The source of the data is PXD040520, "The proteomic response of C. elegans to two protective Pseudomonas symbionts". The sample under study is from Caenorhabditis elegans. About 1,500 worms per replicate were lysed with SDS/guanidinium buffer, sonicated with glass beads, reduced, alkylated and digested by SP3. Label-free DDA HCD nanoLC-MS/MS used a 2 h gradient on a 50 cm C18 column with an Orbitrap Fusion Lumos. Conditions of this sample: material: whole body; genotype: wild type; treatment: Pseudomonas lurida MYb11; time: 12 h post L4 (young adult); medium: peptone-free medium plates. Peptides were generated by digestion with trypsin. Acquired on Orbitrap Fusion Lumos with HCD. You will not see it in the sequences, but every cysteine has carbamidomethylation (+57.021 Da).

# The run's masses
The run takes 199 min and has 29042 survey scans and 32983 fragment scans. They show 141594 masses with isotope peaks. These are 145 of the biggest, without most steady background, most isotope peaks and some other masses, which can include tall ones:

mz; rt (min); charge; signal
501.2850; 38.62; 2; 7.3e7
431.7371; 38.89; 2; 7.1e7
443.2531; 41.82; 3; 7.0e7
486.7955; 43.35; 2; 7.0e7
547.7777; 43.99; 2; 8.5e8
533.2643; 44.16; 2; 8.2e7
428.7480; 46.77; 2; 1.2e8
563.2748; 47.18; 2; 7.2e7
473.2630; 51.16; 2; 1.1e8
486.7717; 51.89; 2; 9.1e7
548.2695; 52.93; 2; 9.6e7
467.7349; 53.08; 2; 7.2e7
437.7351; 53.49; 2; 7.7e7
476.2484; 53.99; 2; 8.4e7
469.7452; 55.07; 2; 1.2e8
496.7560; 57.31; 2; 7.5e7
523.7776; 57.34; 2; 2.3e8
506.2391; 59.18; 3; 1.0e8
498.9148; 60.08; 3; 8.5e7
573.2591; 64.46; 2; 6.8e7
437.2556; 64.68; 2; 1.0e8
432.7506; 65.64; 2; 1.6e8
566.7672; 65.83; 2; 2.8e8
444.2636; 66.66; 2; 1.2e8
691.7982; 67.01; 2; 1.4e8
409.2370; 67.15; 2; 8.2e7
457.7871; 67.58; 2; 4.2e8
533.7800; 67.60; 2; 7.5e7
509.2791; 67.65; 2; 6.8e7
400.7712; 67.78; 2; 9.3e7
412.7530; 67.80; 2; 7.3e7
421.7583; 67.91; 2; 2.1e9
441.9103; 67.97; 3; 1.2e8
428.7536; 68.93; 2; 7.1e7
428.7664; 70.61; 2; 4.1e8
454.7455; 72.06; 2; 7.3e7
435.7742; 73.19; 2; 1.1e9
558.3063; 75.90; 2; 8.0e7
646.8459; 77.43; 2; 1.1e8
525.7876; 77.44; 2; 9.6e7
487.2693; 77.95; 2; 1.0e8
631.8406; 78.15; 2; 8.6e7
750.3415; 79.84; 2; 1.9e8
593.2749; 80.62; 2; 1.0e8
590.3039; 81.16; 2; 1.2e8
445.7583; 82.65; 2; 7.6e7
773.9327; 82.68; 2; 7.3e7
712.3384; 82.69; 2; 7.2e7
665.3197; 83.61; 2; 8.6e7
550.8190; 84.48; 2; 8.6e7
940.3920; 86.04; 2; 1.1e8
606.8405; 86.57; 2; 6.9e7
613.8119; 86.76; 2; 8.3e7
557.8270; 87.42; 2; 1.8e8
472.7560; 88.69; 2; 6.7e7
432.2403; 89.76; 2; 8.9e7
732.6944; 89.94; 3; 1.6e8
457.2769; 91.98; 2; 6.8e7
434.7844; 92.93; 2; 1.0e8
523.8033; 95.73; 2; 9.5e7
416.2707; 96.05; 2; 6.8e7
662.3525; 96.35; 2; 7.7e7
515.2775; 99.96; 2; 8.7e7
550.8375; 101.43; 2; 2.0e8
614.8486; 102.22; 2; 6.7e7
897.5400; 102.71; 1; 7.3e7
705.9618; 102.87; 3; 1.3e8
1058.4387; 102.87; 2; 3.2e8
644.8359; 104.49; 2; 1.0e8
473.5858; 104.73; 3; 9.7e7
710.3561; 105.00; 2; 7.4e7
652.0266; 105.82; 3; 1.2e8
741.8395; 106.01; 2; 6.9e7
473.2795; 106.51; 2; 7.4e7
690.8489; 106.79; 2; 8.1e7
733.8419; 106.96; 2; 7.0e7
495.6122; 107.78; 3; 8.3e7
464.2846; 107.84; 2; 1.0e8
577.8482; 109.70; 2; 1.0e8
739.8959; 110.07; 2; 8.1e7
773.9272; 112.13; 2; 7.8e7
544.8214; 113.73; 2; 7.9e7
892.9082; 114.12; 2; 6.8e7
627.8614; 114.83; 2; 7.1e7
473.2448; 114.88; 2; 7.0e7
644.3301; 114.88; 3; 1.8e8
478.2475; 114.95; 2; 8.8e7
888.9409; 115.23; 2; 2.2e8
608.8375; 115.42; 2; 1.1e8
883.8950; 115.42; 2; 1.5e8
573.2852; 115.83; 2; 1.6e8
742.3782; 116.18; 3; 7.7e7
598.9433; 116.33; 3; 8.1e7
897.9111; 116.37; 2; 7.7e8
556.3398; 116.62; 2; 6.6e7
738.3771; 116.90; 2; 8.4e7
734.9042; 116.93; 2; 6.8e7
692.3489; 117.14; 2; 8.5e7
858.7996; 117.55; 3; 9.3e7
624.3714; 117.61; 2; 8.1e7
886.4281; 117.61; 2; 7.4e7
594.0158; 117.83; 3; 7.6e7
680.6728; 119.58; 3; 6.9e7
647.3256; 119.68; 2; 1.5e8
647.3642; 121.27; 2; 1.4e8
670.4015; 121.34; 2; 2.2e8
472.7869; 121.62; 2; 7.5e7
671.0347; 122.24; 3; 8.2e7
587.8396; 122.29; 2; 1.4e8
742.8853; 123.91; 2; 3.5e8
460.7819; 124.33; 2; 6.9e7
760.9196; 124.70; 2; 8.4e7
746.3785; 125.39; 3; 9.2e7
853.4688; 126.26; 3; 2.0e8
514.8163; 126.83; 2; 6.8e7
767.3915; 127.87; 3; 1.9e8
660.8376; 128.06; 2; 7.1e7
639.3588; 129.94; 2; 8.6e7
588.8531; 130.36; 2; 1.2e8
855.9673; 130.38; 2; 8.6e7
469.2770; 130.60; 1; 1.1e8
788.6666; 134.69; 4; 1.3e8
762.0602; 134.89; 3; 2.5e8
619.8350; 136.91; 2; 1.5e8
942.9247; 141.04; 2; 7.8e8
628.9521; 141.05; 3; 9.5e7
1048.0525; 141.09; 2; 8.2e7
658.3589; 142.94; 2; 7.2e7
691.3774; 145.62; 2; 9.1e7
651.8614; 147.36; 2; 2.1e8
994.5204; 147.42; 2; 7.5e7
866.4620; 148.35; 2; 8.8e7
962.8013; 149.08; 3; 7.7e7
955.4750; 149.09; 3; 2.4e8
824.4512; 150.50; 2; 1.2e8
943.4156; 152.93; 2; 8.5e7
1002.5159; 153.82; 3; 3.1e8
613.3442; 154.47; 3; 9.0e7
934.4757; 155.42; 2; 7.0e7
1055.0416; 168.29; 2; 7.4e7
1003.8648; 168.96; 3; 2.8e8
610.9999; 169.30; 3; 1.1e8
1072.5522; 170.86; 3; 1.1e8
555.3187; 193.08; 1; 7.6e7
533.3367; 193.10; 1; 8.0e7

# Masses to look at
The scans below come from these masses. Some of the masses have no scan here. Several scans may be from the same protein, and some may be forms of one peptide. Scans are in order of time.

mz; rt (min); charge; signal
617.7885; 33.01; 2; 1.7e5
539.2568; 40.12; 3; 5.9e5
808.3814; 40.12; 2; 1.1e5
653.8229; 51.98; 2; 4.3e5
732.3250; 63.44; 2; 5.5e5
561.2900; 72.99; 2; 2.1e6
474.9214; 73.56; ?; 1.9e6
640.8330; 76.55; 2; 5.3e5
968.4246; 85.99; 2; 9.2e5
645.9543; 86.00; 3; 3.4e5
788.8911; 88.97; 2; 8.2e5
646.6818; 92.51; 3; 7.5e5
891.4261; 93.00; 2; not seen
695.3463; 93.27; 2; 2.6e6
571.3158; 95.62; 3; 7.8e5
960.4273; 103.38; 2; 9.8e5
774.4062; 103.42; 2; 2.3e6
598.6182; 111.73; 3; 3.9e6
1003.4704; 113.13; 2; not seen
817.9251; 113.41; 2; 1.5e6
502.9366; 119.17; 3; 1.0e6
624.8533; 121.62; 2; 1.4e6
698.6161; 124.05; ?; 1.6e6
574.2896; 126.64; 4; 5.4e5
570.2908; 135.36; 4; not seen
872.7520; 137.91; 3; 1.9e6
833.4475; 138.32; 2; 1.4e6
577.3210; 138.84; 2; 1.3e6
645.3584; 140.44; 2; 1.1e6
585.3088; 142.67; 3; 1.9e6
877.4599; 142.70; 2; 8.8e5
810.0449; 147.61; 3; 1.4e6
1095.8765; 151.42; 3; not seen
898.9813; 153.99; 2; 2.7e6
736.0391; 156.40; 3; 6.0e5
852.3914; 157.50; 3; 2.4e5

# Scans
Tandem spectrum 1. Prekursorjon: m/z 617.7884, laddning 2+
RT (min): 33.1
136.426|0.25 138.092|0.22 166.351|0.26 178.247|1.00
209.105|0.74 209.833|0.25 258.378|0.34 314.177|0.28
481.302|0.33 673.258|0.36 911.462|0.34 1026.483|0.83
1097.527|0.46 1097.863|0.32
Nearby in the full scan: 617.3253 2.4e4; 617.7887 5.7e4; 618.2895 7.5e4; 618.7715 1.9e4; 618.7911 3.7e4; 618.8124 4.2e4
Ion assignments:
1026.48  y9
209.11  b2
1097.53  y10
673.26  b6
911.46  y8
Best match: HADGYEISQSK, 90%
Protein: Kettin homolog (ketn-1, V6CLP5)

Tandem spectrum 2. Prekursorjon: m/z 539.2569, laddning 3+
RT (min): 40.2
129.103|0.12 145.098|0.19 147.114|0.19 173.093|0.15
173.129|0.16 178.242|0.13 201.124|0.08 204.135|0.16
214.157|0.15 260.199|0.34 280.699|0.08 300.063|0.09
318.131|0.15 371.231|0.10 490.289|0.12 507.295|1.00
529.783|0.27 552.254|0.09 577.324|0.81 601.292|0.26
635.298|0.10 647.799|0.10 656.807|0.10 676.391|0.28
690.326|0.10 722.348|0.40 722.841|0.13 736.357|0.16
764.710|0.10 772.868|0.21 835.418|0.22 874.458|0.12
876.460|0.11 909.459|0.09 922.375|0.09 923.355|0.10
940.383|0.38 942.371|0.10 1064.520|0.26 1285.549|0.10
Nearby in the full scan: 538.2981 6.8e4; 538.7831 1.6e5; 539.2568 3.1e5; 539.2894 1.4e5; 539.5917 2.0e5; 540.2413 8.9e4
Ion assignments:
577.32  y5
722.35  y13++
940.38  b9
260.20  y2
676.39  y6
601.29  y11++
1064.52  y10
772.87  y14++
145.10  a2
147.11  y1
173.09  b2
318.13  internal STE
129.10  y1-H2O
490.29  y4
371.23  y3-H2O
923.36  b9-NH3
656.81  y12-NH3++
552.25  b5
922.38  b9-H2O
Best match: ATNQHGSDEVSTELK, 99%
Protein: Kettin homolog (ketn-1, V6CLP5)

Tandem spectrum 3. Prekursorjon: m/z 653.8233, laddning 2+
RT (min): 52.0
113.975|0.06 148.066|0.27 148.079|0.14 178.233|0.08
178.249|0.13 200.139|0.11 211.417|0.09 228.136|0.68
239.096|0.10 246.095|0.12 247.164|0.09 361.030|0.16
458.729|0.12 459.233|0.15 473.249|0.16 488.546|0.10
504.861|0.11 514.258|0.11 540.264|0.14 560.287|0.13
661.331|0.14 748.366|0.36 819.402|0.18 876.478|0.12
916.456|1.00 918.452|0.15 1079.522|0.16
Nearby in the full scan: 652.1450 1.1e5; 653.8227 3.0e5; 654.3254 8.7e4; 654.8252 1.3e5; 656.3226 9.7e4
Ion assignments:
916.46  y9
228.14  b2
748.37  y7
819.40  y8
1079.52  y10
473.25  y4
661.33  y6
540.26  y10++
560.29  y5
458.73  y9++
200.14  a2
Best match: LNYPASTSPSNR, 99%
Protein: CUB-like domain-containing protein (CELE_F35E12.6, O02358)

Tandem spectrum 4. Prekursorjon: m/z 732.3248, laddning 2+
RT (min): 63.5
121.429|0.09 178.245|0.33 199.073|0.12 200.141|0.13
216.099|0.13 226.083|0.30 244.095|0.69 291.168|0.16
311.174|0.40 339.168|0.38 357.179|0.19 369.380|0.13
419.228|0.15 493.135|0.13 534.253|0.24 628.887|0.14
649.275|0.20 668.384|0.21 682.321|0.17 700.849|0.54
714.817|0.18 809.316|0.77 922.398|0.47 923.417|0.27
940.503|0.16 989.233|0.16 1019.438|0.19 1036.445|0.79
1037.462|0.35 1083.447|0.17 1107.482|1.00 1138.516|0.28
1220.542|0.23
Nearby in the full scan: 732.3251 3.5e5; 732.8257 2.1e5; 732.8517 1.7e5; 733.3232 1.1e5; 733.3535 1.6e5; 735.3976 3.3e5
Ion assignments:
1107.48  y10
1036.45  y9
809.32  y7
244.10  b2
922.40  y8
339.17  b3-H2O
226.08  b2-H2O
534.25  y5
357.18  b3
291.17  y3
419.23  y4
216.10  a2
Best match: ENIANLCDDQSGK, 99%
Protein: T20D4.11-like domain-containing protein (CELE_T13F3.6, O18089)

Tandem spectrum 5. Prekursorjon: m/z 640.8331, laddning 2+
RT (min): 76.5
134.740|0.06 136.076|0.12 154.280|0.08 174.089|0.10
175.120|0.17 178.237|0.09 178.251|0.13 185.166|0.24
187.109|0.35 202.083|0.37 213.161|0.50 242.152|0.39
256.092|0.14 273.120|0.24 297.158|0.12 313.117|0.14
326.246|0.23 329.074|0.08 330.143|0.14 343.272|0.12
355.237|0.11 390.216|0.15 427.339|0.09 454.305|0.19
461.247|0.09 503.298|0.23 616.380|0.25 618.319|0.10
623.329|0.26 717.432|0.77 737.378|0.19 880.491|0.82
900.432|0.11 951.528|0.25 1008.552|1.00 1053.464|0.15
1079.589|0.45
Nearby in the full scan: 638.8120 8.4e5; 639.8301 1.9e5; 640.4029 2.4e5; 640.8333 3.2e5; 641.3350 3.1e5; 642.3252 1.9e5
Ion assignments:
1008.55  y9
880.49  y7
717.43  y6
1079.59  y10
242.15  internal IQ
202.08  b2
951.53  y8
616.38  y5
273.12  b3
503.30  y4
175.12  y1
390.22  y3
313.12  b4-NH3
256.09  b3-NH3
330.14  b4
136.08  Imm-Y
355.24  internal IIQ
174.09  a2
Best match: NSAGAYTIIQSR, 99%
Protein: Fibrinogen C-terminal domain-containing protein (C49C8.5, Q18705)

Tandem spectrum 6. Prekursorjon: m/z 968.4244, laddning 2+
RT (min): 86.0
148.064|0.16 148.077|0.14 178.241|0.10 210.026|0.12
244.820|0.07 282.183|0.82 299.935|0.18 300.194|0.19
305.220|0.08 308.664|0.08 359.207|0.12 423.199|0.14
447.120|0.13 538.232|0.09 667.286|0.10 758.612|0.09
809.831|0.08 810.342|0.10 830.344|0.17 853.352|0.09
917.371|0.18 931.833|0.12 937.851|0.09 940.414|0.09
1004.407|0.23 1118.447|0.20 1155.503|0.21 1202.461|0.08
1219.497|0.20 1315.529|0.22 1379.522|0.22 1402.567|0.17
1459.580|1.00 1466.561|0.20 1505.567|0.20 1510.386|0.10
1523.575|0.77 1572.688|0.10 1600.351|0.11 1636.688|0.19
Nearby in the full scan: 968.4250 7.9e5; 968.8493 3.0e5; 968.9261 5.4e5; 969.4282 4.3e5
Ion assignments:
1459.58  y13-CH4SO
282.18  b3-H2O
1523.58  y13
1004.41  y8
1315.53  y11-CH4SO
1379.52  y11
1155.50  y10-CH4SO
1466.56  y12
1505.57  y13-H2O
1219.50  y10
1118.45  y9
300.19  b3
1636.69  y14
917.37  y7
830.34  y6
1402.57  y12-CH4SO
423.20  y3
359.21  y3-CH4SO
667.29  y5
538.23  y4
1202.46  y10-NH3
809.83  y14-H2O++
Best match: VSLIGSCTNSSYEDM(+15.99)TR, 99%
Protein: Probable aconitate hydratase, mitochondrial (aco-2, P34455)

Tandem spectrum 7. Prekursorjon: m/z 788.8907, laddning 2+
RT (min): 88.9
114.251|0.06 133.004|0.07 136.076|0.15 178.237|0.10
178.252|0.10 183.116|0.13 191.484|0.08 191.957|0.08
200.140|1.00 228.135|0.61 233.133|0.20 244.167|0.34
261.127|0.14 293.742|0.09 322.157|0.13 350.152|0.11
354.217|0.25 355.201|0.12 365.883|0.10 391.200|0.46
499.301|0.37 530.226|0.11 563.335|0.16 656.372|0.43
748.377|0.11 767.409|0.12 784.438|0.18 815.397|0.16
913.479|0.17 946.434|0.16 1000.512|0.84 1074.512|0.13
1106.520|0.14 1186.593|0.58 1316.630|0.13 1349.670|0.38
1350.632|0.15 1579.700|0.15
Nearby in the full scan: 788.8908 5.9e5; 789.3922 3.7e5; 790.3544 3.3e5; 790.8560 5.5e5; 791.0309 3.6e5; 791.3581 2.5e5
Ion assignments:
200.14  a2
1000.51  y10
228.14  b2
1186.59  y11
391.20  b3
656.37  y7
244.17  y2
354.22  y3-H2O
784.44  y8
913.48  y9
136.08  Imm-Y
322.16  internal YW-CO
355.20  y3-NH3
767.41  y8-NH3
350.15  internal YW
Best match: NIYWSEQGGAVQPK, 99%
Protein: Kettin homolog (ketn-1, V6CLP5)

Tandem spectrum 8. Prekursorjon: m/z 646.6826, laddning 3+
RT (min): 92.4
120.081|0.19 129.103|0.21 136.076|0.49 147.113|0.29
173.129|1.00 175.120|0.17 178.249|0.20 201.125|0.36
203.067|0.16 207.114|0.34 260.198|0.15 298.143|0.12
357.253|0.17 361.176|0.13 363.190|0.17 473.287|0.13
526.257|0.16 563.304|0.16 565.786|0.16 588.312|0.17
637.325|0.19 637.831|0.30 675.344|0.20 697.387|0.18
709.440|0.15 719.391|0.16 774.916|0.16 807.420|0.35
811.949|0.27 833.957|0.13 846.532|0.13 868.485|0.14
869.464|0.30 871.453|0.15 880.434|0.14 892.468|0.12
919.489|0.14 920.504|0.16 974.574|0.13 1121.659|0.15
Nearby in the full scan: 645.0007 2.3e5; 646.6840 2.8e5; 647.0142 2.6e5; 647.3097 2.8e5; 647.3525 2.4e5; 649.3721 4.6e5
Ion assignments:
173.13  a2
201.13  b2
869.46  y15++
147.11  y1
129.10  y1-H2O
120.08  Imm-F
357.25  y3
774.92  y13-NH3++
719.39  y12++
1121.66  y9
260.20  y2
974.57  y8
833.96  y14++
Best match: SIATQTNTFQTM(+15.99)IKPIK, 99%
Protein: DUF19 domain-containing protein (C39E9.8, Q18541)

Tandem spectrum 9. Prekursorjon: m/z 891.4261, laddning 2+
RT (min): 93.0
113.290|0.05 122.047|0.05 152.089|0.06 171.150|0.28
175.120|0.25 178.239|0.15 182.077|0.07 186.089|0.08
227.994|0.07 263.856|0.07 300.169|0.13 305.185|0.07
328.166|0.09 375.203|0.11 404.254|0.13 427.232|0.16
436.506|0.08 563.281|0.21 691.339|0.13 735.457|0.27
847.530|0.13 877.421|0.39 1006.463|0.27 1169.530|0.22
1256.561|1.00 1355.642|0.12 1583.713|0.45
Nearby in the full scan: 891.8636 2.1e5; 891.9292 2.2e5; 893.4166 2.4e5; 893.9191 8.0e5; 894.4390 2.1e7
Ion assignments:
1256.56  y10
1583.71  y15
877.42  y7
171.15  a2
1006.46  y8
175.12  y1
1169.53  y9
563.28  y5
427.23  b6
691.34  y6
375.20  y3
Best match: VVGGGGVSYEWQSTAER, 99%
Protein: Kettin homolog (ketn-1, V6CLP5)

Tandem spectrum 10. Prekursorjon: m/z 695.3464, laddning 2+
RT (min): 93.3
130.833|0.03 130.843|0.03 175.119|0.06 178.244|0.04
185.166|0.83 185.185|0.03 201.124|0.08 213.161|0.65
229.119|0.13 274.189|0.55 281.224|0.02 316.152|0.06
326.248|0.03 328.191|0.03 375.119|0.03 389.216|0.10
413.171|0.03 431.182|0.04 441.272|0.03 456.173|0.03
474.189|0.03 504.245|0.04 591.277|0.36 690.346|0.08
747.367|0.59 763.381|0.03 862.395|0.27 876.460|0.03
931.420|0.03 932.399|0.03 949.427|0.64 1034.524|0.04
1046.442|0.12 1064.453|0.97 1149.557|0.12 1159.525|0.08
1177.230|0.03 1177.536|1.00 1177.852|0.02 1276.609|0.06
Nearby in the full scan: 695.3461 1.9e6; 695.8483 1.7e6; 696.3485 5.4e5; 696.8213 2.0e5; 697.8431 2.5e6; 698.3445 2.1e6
Ion assignments:
1177.54  y11
1064.45  y10
185.17  a2
213.16  b2
949.43  y9
747.37  y7
274.19  y2
591.28  y5
862.40  y8
229.12  internal ID
1046.44  y10-H2O
389.22  y3
1159.53  y11-H2O
690.35  y6
201.12  internal ID-CO
175.12  y1
316.15  internal IDS
1276.61  y12
504.25  y4
431.18  internal IDSD
931.42  y9-H2O
441.27  b4
932.40  y9-NH3
326.25  b3
328.19  internal VID
375.12  internal DSDG
Best match: LVIDSDGVSDDVR, 99%
Protein: Nucleoside hydrolase (Y43F8C.13, Q9XWN7)

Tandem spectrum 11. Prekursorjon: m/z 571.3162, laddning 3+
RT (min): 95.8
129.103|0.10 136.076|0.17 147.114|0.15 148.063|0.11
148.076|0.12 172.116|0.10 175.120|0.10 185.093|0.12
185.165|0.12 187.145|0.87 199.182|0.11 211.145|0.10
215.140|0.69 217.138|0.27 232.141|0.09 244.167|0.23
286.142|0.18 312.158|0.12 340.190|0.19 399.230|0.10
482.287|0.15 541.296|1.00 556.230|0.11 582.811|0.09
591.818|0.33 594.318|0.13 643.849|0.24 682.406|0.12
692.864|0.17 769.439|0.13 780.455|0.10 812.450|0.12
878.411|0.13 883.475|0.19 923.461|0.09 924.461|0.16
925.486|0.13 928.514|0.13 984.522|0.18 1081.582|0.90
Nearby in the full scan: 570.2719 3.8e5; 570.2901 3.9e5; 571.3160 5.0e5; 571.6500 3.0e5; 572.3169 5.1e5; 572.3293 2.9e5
Ion assignments:
541.30  y10++
1081.58  y10
187.15  a2
215.14  b2
591.82  y11++
883.48  y8
984.52  y9
692.86  y13++
482.29  y4
769.44  y7
682.41  y6
175.12  y1
232.14  y2
582.81  y11-H2O++
Best match: TLITTTPTNSSLHIGR, 99%
Protein: Kettin homolog (ketn-1, V6CLP5)

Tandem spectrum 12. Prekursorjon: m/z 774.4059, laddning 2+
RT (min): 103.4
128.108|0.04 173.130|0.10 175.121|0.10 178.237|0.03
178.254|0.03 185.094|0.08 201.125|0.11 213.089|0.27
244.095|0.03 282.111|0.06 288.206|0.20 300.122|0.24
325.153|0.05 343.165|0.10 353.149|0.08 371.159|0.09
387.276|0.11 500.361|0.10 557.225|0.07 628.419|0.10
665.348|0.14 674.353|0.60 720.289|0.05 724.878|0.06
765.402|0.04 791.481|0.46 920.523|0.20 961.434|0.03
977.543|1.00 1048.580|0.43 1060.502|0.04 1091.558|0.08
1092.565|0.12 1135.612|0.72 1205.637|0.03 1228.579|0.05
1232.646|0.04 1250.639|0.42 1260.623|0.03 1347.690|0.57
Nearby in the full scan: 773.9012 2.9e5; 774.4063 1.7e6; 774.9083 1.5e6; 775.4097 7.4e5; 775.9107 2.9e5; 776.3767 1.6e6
Ion assignments:
977.54  y8
1135.61  y10
674.35  y12++
1347.69  y12
791.48  y6
1048.58  y9
1250.64  y11
213.09  internal PD
300.12  internal PDS
288.21  y2
920.52  y7
665.35  y12-H2O++
201.13  b2
387.28  y3
500.36  y4
628.42  y5
175.12  y1
173.13  a2
371.16  internal PDSA
185.09  internal PD-CO
557.23  internal PDSAGE
282.11  internal PDS-H2O
724.88  y13++
1232.65  y11-H2O
765.40  parent-H2O++
1260.62  b12
Best match: VTPDSAGEYQIVIR, 99%
Protein: Kettin homolog (ketn-1, V6CLP5)

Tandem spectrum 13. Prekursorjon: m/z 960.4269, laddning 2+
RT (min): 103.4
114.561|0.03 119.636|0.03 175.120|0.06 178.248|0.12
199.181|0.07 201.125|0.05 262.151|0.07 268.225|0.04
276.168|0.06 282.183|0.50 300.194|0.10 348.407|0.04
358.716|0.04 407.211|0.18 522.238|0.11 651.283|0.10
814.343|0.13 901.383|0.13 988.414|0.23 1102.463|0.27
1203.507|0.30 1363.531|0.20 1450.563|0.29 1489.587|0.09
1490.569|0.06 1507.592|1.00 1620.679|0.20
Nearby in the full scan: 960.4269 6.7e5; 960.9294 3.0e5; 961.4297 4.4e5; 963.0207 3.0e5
Against scan 6, this peptide measures about 15.99 Da lighter. Shared peaks include scan 6's b3. Moved by the same mass: scan 6's y3 to 407.21, y4 to 522.24, y5 to 651.28, y6 to 814.34, y7 to 901.38.
Ion assignments:
1507.59  y13
282.18  b3-H2O
1203.51  y10
1450.56  y12
1102.46  y9
988.41  y8
1363.53  y11
1620.68  y14
407.21  y3
901.38  y7
814.34  y6
522.24  y4
300.19  b3
651.28  y5
1489.59  y13-H2O
276.17  y2
175.12  y1
1490.57  y13-NH3
201.13  internal SL
Best match: VSLIGSCTNSSYEDMTR, 99%
Protein: Probable aconitate hydratase, mitochondrial (aco-2, P34455)

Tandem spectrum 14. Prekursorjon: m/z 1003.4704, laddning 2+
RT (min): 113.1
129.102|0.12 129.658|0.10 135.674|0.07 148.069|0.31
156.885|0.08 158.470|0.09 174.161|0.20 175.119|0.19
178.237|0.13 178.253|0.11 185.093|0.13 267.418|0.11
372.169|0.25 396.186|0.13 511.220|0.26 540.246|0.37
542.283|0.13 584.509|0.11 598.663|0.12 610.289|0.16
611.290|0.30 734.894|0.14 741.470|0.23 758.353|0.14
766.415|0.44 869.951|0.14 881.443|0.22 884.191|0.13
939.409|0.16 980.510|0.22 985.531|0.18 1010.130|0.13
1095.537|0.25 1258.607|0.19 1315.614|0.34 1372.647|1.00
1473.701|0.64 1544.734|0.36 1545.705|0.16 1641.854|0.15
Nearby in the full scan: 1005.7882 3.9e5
Ion assignments:
1372.65  y12
1473.70  y13
766.42  y6
540.25  y4
1544.73  y14
1315.61  y11
1095.54  y9
881.44  y7
980.51  y8
175.12  y1
1258.61  y10
185.09  b2-H2O
Best match: TTTGTATGGYDVDLISYDR, 99%
Protein: Fibrinogen C-terminal domain-containing protein (C49C8.5, Q18705)

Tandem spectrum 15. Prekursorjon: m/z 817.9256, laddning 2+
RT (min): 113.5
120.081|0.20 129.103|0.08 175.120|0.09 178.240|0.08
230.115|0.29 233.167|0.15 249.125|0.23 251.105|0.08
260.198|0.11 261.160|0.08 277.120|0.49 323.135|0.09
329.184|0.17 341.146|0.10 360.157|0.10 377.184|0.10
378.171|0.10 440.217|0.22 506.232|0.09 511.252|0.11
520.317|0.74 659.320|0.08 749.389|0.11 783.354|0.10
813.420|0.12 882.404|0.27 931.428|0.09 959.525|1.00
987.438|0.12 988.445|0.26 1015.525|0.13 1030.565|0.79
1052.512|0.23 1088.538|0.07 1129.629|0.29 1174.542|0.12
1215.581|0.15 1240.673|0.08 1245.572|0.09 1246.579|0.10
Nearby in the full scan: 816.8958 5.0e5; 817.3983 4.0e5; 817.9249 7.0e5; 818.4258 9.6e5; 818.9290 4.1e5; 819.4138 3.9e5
Ion assignments:
959.53  y8
1030.57  y9
520.32  y4
277.12  b2
1129.63  y10
230.12  internal TQ
249.13  a2
440.22  internal PIND
120.08  Imm-F
329.18  internal TQV
260.20  y2
749.39  y6
360.16  b3-H2O
378.17  b3
506.23  b4
1240.67  y11-NH3
129.10  y1-H2O
Best match: FETQVAPINDPYLK, 99%
Protein: Kettin homolog (ketn-1, V6CLP5)

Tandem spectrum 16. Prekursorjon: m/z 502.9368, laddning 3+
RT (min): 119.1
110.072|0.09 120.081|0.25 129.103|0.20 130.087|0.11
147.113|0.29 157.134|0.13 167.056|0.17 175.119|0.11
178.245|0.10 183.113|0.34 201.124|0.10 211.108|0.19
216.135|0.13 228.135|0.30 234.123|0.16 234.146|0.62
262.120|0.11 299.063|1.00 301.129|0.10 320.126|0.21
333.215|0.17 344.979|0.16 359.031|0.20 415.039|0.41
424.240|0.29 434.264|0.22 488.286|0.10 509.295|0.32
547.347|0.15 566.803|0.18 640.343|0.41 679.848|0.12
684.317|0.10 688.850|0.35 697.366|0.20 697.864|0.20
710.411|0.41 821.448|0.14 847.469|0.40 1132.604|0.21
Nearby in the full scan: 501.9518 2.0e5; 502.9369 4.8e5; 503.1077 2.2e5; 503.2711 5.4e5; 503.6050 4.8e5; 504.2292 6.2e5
Ion assignments:
234.15  y2
640.34  y11++
710.41  y6
847.47  y7
688.85  y12-NH3++
183.11  internal TV-H2O
509.30  y9++
228.14  b2
424.24  y7++
147.11  y1
120.08  Imm-F
434.26  y4
1132.60  y10
320.13  internal FDG
697.86  y12++ iso1
697.37  y12++
129.10  y1-H2O
211.11  b2-NH3
566.80  y10++
333.22  y3
234.12  internal NF-CO
547.35  y5
216.14  y2-H2O
130.09  y1-NH3
262.12  internal NF
301.13  internal HY
201.12  internal TV
110.07  Imm-H
Best match: LNFDGLHYLTVSK, 99%
Protein: Kettin homolog (ketn-1, V6CLP5)

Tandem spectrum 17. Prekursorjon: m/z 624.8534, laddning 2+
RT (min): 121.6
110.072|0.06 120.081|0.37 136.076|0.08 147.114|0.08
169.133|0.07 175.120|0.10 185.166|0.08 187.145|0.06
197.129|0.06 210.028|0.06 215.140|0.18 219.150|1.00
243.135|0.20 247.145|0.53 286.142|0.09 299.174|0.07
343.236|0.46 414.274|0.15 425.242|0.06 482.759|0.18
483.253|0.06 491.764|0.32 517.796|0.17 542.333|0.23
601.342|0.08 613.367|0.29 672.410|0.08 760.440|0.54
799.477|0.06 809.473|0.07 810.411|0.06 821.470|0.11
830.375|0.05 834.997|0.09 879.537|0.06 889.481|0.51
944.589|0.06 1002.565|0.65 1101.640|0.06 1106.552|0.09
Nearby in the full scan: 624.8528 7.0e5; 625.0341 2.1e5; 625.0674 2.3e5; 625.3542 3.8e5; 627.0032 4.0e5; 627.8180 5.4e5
Ion assignments:
219.15  a2
1002.57  y10
760.44  y8
247.15  b2
889.48  y9
343.24  y3
120.08  Imm-F
613.37  y7
542.33  y6
243.14  internal IE
215.14  internal IE-CO
414.27  y4
147.11  y1
169.13  internal PV-CO
1101.64  y11
197.13  internal PV
Best match: FVIEFAGAAPVK, 99%
Protein: Kettin homolog (ketn-1, V6CLP5)

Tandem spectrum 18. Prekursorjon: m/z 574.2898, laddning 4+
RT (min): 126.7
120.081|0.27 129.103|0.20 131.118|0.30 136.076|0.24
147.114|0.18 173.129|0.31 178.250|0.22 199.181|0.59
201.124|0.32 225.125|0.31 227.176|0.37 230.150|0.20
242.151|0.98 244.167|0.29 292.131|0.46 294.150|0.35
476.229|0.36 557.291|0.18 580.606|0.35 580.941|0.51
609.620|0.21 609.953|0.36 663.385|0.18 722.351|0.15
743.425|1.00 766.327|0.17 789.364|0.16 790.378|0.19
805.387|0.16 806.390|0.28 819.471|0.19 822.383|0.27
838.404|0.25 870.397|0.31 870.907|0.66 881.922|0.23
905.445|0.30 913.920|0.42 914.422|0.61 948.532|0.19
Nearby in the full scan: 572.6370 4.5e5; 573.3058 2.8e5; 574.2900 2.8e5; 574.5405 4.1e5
Ion assignments:
242.15  b2
914.42  y15++ iso1
580.94  y14+++ iso1
913.92  y15++
609.95  y15+++ iso1
476.23  y8++
580.61  y14+++
294.15  y2
225.13  b2-NH3
870.40  y14++
120.08  Imm-F
838.40  y14-CH4SO++
881.92  y15-CH4SO++
609.62  y15+++
129.10  y1-H2O
230.15  y2-CH4SO
147.11  y1
766.33  y6
789.36  internal PFDKWD
Best match: LQLLSPFDKWDGKDLEDM(+15.99)K, 90%
Protein: Probable aconitate hydratase, mitochondrial (aco-2, P34455)

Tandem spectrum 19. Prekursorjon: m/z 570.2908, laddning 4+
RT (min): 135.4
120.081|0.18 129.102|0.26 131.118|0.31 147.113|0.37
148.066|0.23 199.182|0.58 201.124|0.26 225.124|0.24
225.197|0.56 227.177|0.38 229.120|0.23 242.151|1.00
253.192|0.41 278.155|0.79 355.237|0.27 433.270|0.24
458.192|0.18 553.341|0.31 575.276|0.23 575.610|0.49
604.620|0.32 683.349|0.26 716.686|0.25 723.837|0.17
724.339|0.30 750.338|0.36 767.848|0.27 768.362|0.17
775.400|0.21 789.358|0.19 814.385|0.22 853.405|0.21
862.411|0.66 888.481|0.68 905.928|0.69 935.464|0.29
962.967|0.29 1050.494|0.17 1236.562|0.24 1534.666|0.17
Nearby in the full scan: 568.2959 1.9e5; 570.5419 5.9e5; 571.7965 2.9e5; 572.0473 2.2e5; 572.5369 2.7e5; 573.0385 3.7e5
Against scan 18, this peptide measures about 16.00 Da lighter. Recurring here: scan 18's b2 and y1. Moved by the same mass, divided by the ion's charge: scan 18's y2 to 278.16, y6 to 750.34, y14++ to 862.41, y14+++ to 575.28, y15++ to 905.93.
Ion assignments:
242.15  b2
278.16  y2
905.93  y15++
862.41  y14++
199.18  internal LL-CO
227.18  internal LL
147.11  y1
750.34  y6
935.46  y8
355.24  b3
201.12  internal LS
129.10  y1-H2O
225.12  b2-NH3
1236.56  y10
575.28  y14+++
229.12  internal DL
853.41  y14-H2O++
789.36  internal PFDKWD
120.08  Imm-F
1050.49  y9
Best match: LQLLSPFDKWDGKDLEDMK, 99%
Protein: Probable aconitate hydratase, mitochondrial (aco-2, P34455)

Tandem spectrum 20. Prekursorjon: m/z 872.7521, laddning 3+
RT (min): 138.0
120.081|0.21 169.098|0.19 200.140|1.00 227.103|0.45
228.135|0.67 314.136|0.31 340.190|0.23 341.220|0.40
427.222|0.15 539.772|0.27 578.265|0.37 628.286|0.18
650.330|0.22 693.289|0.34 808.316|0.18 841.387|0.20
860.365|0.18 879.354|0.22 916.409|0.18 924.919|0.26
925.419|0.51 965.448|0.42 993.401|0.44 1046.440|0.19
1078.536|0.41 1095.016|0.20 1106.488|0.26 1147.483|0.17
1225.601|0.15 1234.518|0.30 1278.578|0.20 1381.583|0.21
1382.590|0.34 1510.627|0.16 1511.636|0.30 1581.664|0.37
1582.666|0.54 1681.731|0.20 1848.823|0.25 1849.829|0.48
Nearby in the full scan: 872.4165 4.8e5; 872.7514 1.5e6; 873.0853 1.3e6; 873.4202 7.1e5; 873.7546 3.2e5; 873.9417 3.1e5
Ion assignments:
993.40  y9
965.45  b9
1078.54  b10
578.27  y5
693.29  y6
539.77  b10++
1106.49  y10
650.33  b6
879.35  y8
120.08  Imm-F
1278.58  y12
808.32  y7
1225.60  b11
Best match: GHLDNISNNLFLTAINADN(+0.98)GEMNK, 90%
Protein: Probable aconitate hydratase, mitochondrial (aco-2, P34455)

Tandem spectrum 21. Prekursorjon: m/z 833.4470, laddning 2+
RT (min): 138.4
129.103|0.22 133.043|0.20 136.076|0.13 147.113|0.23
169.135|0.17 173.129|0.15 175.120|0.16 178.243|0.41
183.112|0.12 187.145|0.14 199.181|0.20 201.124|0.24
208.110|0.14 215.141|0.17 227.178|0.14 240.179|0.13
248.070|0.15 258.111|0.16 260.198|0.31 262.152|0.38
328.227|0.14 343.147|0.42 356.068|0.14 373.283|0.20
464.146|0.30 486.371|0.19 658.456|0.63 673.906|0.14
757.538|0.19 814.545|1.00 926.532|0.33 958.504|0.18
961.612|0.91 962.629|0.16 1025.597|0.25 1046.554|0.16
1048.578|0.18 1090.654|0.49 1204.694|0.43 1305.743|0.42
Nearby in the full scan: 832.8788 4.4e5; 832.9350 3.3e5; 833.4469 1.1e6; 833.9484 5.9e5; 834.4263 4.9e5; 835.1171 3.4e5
Ion assignments:
814.55  y8
961.61  y9
658.46  y6
1090.65  y10
1204.69  y11
1305.74  y12
343.15  b3-H2O
260.20  y2
201.12  b2
147.11  y1
129.10  y1-H2O
199.18  internal LL-CO
133.04  Imm-C(cam)
373.28  y3
486.37  y4
215.14  internal TL
173.13  a2
248.07  internal SC
227.18  internal LL
187.15  internal TL-CO
183.11  b2-H2O
Best match: ISCTNEFGVATLLIK, 99%
Protein: Kettin homolog (ketn-1, V6CLP5)

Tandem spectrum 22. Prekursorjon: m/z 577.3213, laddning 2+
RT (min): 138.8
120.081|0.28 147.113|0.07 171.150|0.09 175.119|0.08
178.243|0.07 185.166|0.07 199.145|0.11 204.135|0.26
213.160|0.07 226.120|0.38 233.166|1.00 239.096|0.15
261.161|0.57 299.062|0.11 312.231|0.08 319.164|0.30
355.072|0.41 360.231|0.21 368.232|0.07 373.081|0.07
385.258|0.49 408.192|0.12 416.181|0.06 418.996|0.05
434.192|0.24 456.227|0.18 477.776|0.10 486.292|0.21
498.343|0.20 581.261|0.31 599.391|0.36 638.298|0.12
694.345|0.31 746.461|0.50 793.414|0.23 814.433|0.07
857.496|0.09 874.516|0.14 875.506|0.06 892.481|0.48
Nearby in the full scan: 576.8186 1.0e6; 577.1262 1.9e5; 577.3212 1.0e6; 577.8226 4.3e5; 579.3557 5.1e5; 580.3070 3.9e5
Ion assignments:
746.46  y6
385.26  y3
599.39  y5
120.08  Imm-F
486.29  y8++
498.34  y4
874.52  y7
408.19  b4
638.30  b6-H2O
477.78  y8-NH3++
857.50  y7-NH3
175.12  y1
368.23  y3-NH3
Best match: (-17.03)-QAPQFTIPLR, 99%
Protein: Kettin homolog (ketn-1, V6CLP5)

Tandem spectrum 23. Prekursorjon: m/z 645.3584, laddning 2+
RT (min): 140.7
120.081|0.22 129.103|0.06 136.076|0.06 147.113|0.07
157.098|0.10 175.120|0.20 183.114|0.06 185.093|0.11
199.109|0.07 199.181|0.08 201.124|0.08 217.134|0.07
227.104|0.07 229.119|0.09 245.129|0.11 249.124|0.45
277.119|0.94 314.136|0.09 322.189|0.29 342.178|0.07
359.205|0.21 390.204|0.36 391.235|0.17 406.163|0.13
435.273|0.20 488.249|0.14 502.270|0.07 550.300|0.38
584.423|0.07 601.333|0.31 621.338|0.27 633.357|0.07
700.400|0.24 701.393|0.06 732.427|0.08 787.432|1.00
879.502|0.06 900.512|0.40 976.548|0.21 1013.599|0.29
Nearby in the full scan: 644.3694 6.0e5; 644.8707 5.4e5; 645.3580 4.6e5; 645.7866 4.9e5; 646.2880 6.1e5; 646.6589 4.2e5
Ion assignments:
787.43  y7
277.12  b2
249.12  a2
900.51  y8
390.20  b3
601.33  y5
1013.60  y9
700.40  y6
120.08  Imm-F
359.21  y3
175.12  y1
488.25  y4
185.09  internal PS
157.10  internal PS-CO
314.14  internal EPS
201.12  internal IS
342.18  y3-NH3
199.11  internal EP-CO
227.10  internal EP
183.11  internal IS-H2O
Best match: FELISVLEPSR, 99%
Protein: Large ribosomal subunit protein mL45 (mrpl-45, Q95Y71)

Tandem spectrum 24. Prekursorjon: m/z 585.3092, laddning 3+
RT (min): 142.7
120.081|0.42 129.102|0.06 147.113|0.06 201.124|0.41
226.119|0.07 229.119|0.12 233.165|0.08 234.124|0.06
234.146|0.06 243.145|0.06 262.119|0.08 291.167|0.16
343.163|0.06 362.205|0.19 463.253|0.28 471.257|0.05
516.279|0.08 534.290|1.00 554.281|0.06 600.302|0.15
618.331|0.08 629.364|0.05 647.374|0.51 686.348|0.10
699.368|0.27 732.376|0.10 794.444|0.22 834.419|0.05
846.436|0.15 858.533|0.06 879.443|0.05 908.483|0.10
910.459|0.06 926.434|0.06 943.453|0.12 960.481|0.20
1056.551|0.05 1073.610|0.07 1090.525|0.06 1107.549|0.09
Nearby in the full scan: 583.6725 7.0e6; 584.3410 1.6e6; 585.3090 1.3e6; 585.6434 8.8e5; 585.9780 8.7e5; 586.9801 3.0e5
Ion assignments:
534.29  y6
647.37  y7
120.08  Imm-F
201.12  a2
463.25  y5
699.37  b6
794.44  y8
960.48  b8
362.21  y4
291.17  y3
846.44  b7
600.30  b5
943.45  b8-NH3
229.12  b2
732.38  b13++
908.48  y9
1107.55  b9
516.28  y6-H2O
262.12  internal FN
147.11  y1
234.12  internal FN-CO
234.15  y2
343.16  b3
1090.53  b9-NH3
129.10  y1-H2O
554.28  b9++
243.15  internal NK
471.26  b4
629.36  y7-H2O
Best match: DLNKEVFNFLATAGSK, 99%
Protein: Probable aconitate hydratase, mitochondrial (aco-2, P34455)

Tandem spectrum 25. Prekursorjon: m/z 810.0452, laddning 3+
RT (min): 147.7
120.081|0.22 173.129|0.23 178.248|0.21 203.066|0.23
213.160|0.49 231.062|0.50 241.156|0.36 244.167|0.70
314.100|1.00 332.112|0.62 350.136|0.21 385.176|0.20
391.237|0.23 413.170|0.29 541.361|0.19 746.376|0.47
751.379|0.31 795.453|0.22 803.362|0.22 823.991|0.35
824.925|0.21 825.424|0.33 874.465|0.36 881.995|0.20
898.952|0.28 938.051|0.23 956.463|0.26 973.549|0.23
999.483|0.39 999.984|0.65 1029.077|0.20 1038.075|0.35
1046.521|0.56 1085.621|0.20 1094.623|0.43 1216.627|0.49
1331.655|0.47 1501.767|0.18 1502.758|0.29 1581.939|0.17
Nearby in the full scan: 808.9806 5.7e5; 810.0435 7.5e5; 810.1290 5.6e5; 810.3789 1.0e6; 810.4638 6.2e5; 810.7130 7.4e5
Ion assignments:
314.10  b3-H2O
244.17  y2
999.98  y18++ iso1
332.11  b3
1046.52  y9
231.06  b2
1216.63  y11
746.38  y6
1331.66  y12
999.48  y18++
874.47  y7
825.42  y15++ iso1
751.38  y14++
1502.76  y14 iso1
413.17  b4-H2O
391.24  y3
203.07  a2
120.08  Imm-F
350.14  internal SDF
824.93  y15++
1501.77  y14
Best match: DDTVSDFFGIDGIGDKPEEFPK, 99%
Protein: Nucleoside hydrolase (Y43F8C.13, Q9XWN7)

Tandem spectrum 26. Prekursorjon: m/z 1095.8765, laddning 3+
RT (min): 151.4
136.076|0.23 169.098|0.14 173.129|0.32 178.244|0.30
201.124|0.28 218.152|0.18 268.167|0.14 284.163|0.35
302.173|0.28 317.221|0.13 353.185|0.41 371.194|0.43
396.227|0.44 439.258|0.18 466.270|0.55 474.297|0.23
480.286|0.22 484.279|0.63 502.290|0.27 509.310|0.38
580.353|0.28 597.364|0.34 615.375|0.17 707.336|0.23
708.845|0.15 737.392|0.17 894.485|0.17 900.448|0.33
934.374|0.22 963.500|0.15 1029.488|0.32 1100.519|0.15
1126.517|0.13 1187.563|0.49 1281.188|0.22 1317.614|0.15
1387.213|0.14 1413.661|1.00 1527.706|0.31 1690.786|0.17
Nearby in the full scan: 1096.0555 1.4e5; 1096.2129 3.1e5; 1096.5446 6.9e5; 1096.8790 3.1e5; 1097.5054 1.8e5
Ion assignments:
1413.66  y12
484.28  b5-H2O
1187.56  y10
396.23  internal PAVQ
371.19  b4-H2O
509.31  internal PAVQI
284.16  b3-H2O
597.36  b6-H2O
900.45  y7
1029.49  y8
173.13  a2
1527.71  y13
302.17  b3
201.12  b2
580.35  internal PAVQIA
502.29  b5
136.08  Imm-Y
707.34  y12++
474.30  a5
480.29  y4
218.15  y2
737.39  y6
615.38  b6
1690.79  y14
1100.52  y9
169.10  internal PA
268.17  internal PAV
317.22  y3
Best match: SITSLLPAVQIAEGGASYNPESAEYQEYVAK, 99%
Protein: Ribosome biogenesis protein NOP53 (Y39B6A.33, Q9NEU5)

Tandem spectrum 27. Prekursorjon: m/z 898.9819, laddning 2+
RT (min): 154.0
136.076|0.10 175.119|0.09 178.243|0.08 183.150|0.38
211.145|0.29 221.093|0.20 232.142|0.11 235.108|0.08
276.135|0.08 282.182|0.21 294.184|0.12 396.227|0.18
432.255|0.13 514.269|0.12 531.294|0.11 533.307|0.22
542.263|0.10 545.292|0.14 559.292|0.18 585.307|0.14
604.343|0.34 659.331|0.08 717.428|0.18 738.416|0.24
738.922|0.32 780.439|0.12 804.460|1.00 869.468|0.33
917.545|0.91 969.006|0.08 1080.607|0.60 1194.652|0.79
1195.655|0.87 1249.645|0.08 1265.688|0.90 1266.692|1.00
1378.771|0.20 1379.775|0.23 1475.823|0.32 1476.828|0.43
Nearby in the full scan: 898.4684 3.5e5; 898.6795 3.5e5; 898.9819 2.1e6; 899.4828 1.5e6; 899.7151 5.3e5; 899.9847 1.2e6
Ion assignments:
804.46  y8
1266.69  y12 iso1
917.55  y9
1265.69  y12
1195.66  y11 iso1
1194.65  y11
1080.61  y10
1476.83  y14 iso1
183.15  internal PL-CO
604.34  y6
738.92  y14++ iso1
1475.82  y14
211.15  internal PL
738.42  y14++
1379.78  y13 iso1
533.31  y5
282.18  internal PLA
221.09  b2
1378.77  y13
717.43  y7
559.29  internal PLANY
396.23  internal PLAN
585.31  b6-H2O
432.26  y4
514.27  b5-H2O
232.14  y2
136.08  Imm-Y
175.12  y1
Best match: YGTPLANYLSLATSIGR, 99%
Protein: Nucleoside hydrolase (Y43F8C.13, Q9XWN7)

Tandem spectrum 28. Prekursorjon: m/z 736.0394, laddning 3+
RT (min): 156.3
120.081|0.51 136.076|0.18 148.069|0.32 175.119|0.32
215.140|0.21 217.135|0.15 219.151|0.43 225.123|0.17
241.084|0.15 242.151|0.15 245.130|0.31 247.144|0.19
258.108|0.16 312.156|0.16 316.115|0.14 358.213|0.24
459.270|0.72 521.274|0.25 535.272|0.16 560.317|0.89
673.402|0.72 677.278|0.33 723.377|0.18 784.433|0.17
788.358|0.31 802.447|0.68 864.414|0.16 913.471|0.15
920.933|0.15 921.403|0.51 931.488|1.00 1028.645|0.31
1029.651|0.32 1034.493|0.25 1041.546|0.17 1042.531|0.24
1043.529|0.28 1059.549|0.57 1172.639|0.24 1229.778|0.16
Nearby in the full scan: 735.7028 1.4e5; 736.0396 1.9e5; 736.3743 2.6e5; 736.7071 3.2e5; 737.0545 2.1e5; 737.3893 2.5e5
Ion assignments:
931.49  y8
560.32  y5
673.40  y6
459.27  y4
802.45  y7
1059.55  y9
921.40  b8
120.08  Imm-F
219.15  a2
677.28  b6
175.12  y1
245.13  internal PF
1043.53  y9-NH3 iso1
521.27  y9-H2O++
1034.49  b9
358.21  internal PFL
1172.64  y10
1042.53  y9-NH3
215.14  internal LT
247.14  b2
1041.55  y9-H2O
784.43  y7-H2O
258.11  internal QE
913.47  y8-H2O
217.14  internal PF-CO
242.15  internal LQ
316.12  internal DAE
Best match: FVDAEDPFLLQEELTGNLR, 99%
Protein: Ribosome biogenesis protein NOP53 (Y39B6A.33, Q9NEU5)

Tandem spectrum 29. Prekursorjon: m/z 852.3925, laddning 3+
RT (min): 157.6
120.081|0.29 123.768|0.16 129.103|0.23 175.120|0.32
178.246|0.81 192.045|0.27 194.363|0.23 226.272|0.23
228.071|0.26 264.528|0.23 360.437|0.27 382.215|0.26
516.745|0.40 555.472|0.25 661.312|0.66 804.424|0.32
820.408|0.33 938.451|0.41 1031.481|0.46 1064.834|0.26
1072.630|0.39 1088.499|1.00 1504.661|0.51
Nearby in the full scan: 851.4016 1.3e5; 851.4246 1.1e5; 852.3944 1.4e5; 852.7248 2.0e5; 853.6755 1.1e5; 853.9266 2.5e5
Ion assignments:
1088.50  y9
661.31  y5
1504.66  y13
1031.48  y8
938.45  b9
175.12  y1
120.08  Imm-F
Best match: IFADFGGMVLANACGPCIGQWDR, 90%
Protein: Probable aconitate hydratase, mitochondrial (aco-2, P34455)

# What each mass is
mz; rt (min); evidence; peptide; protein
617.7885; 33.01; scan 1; HADGYEISQSK; ketn-1
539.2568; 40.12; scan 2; ATNQHGSDEVSTELK; ketn-1
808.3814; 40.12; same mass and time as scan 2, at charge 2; ATNQHGSDEVSTELK; ketn-1
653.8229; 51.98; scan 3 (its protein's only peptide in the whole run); LNYPASTSPSNR; CUB-like domain-containing protein (O02358) (rests on one peptide)
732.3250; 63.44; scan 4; ENIANLCDDQSGK; T20D4.11-like domain-containing protein (O18089)
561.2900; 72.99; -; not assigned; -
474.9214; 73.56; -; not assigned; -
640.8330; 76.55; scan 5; NSAGAYTIIQSR; C49C8.5
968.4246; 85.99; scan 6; VSLIGSCTNSSYEDM(+15.99)TR; aco-2
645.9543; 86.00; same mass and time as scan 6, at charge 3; VSLIGSCTNSSYEDM(+15.99)TR; aco-2
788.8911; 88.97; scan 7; NIYWSEQGGAVQPK; ketn-1
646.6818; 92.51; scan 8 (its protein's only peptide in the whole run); SIATQTNTFQTM(+15.99)IKPIK; C39E9.8 (rests on one peptide)
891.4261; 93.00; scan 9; VVGGGGVSYEWQSTAER; ketn-1
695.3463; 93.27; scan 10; LVIDSDGVSDDVR; Y43F8C.13
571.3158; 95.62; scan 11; TLITTTPTNSSLHIGR; ketn-1
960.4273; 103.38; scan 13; VSLIGSCTNSSYEDMTR; aco-2
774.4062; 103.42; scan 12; VTPDSAGEYQIVIR; ketn-1
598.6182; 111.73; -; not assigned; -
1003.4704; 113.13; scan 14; TTTGTATGGYDVDLISYDR; C49C8.5
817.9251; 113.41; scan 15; FETQVAPINDPYLK; ketn-1
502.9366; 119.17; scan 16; LNFDGLHYLTVSK; ketn-1
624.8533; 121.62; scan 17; FVIEFAGAAPVK; ketn-1
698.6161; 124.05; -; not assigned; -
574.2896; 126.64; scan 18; LQLLSPFDKWDGKDLEDM(+15.99)K; aco-2
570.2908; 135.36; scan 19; LQLLSPFDKWDGKDLEDMK; aco-2
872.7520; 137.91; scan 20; GHLDNISNNLFLTAINADN(+0.98)GEMNK; aco-2
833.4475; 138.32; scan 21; ISCTNEFGVATLLIK; ketn-1
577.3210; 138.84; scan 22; (-17.03)-QAPQFTIPLR; ketn-1
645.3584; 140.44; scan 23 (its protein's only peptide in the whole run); FELISVLEPSR; mrpl-45 (rests on one peptide)
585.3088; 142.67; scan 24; DLNKEVFNFLATAGSK; aco-2
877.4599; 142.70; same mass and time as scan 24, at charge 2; DLNKEVFNFLATAGSK; aco-2
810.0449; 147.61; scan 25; DDTVSDFFGIDGIGDKPEEFPK; Y43F8C.13
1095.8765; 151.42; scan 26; SITSLLPAVQIAEGGASYNPESAEYQEYVAK; Y39B6A.33
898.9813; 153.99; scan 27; YGTPLANYLSLATSIGR; Y43F8C.13
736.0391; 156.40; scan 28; FVDAEDPFLLQEELTGNLR; Y39B6A.33
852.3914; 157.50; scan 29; IFADFGGMVLANACGPCIGQWDR; aco-2

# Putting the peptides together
- Scans 1, 2, 7, 9, 11, 12, 15, 16, 17, 21 and 22: 11 peptides of Kettin homolog (ketn-1, V6CLP5). These scans cover residues 3661-3692, 3769-3783, 3981-3994, 4080-4093, 4096-4105, 4146-4158, 4565-4576, 4592-4607, 4794-4804 and 4934-4947 of its 4963 residues.
- Scans 5 and 14: 2 peptides of Fibrinogen C-terminal domain-containing protein (C49C8.5, Q18705). These scans cover residues 223-234 and 411-429 of its 451 residues.
- Scans 6, 13, 18, 19, 20, 24 and 29: 5 peptides of Probable aconitate hydratase, mitochondrial (aco-2, P34455). These scans cover residues 142-157, 376-392, 432-454, 559-577 and 602-625 of its 777 residues.
- Scans 10, 25 and 27: 3 peptides of Nucleoside hydrolase (Y43F8C.13, Q9XWN7). These scans cover residues 8-20, 80-101 and 224-240 of its 338 residues.
- Scans 26 and 28: 2 peptides of Ribosome biogenesis protein NOP53 (Y39B6A.33, Q9NEU5). These scans cover residues 174-204 and 363-381 of its 438 residues.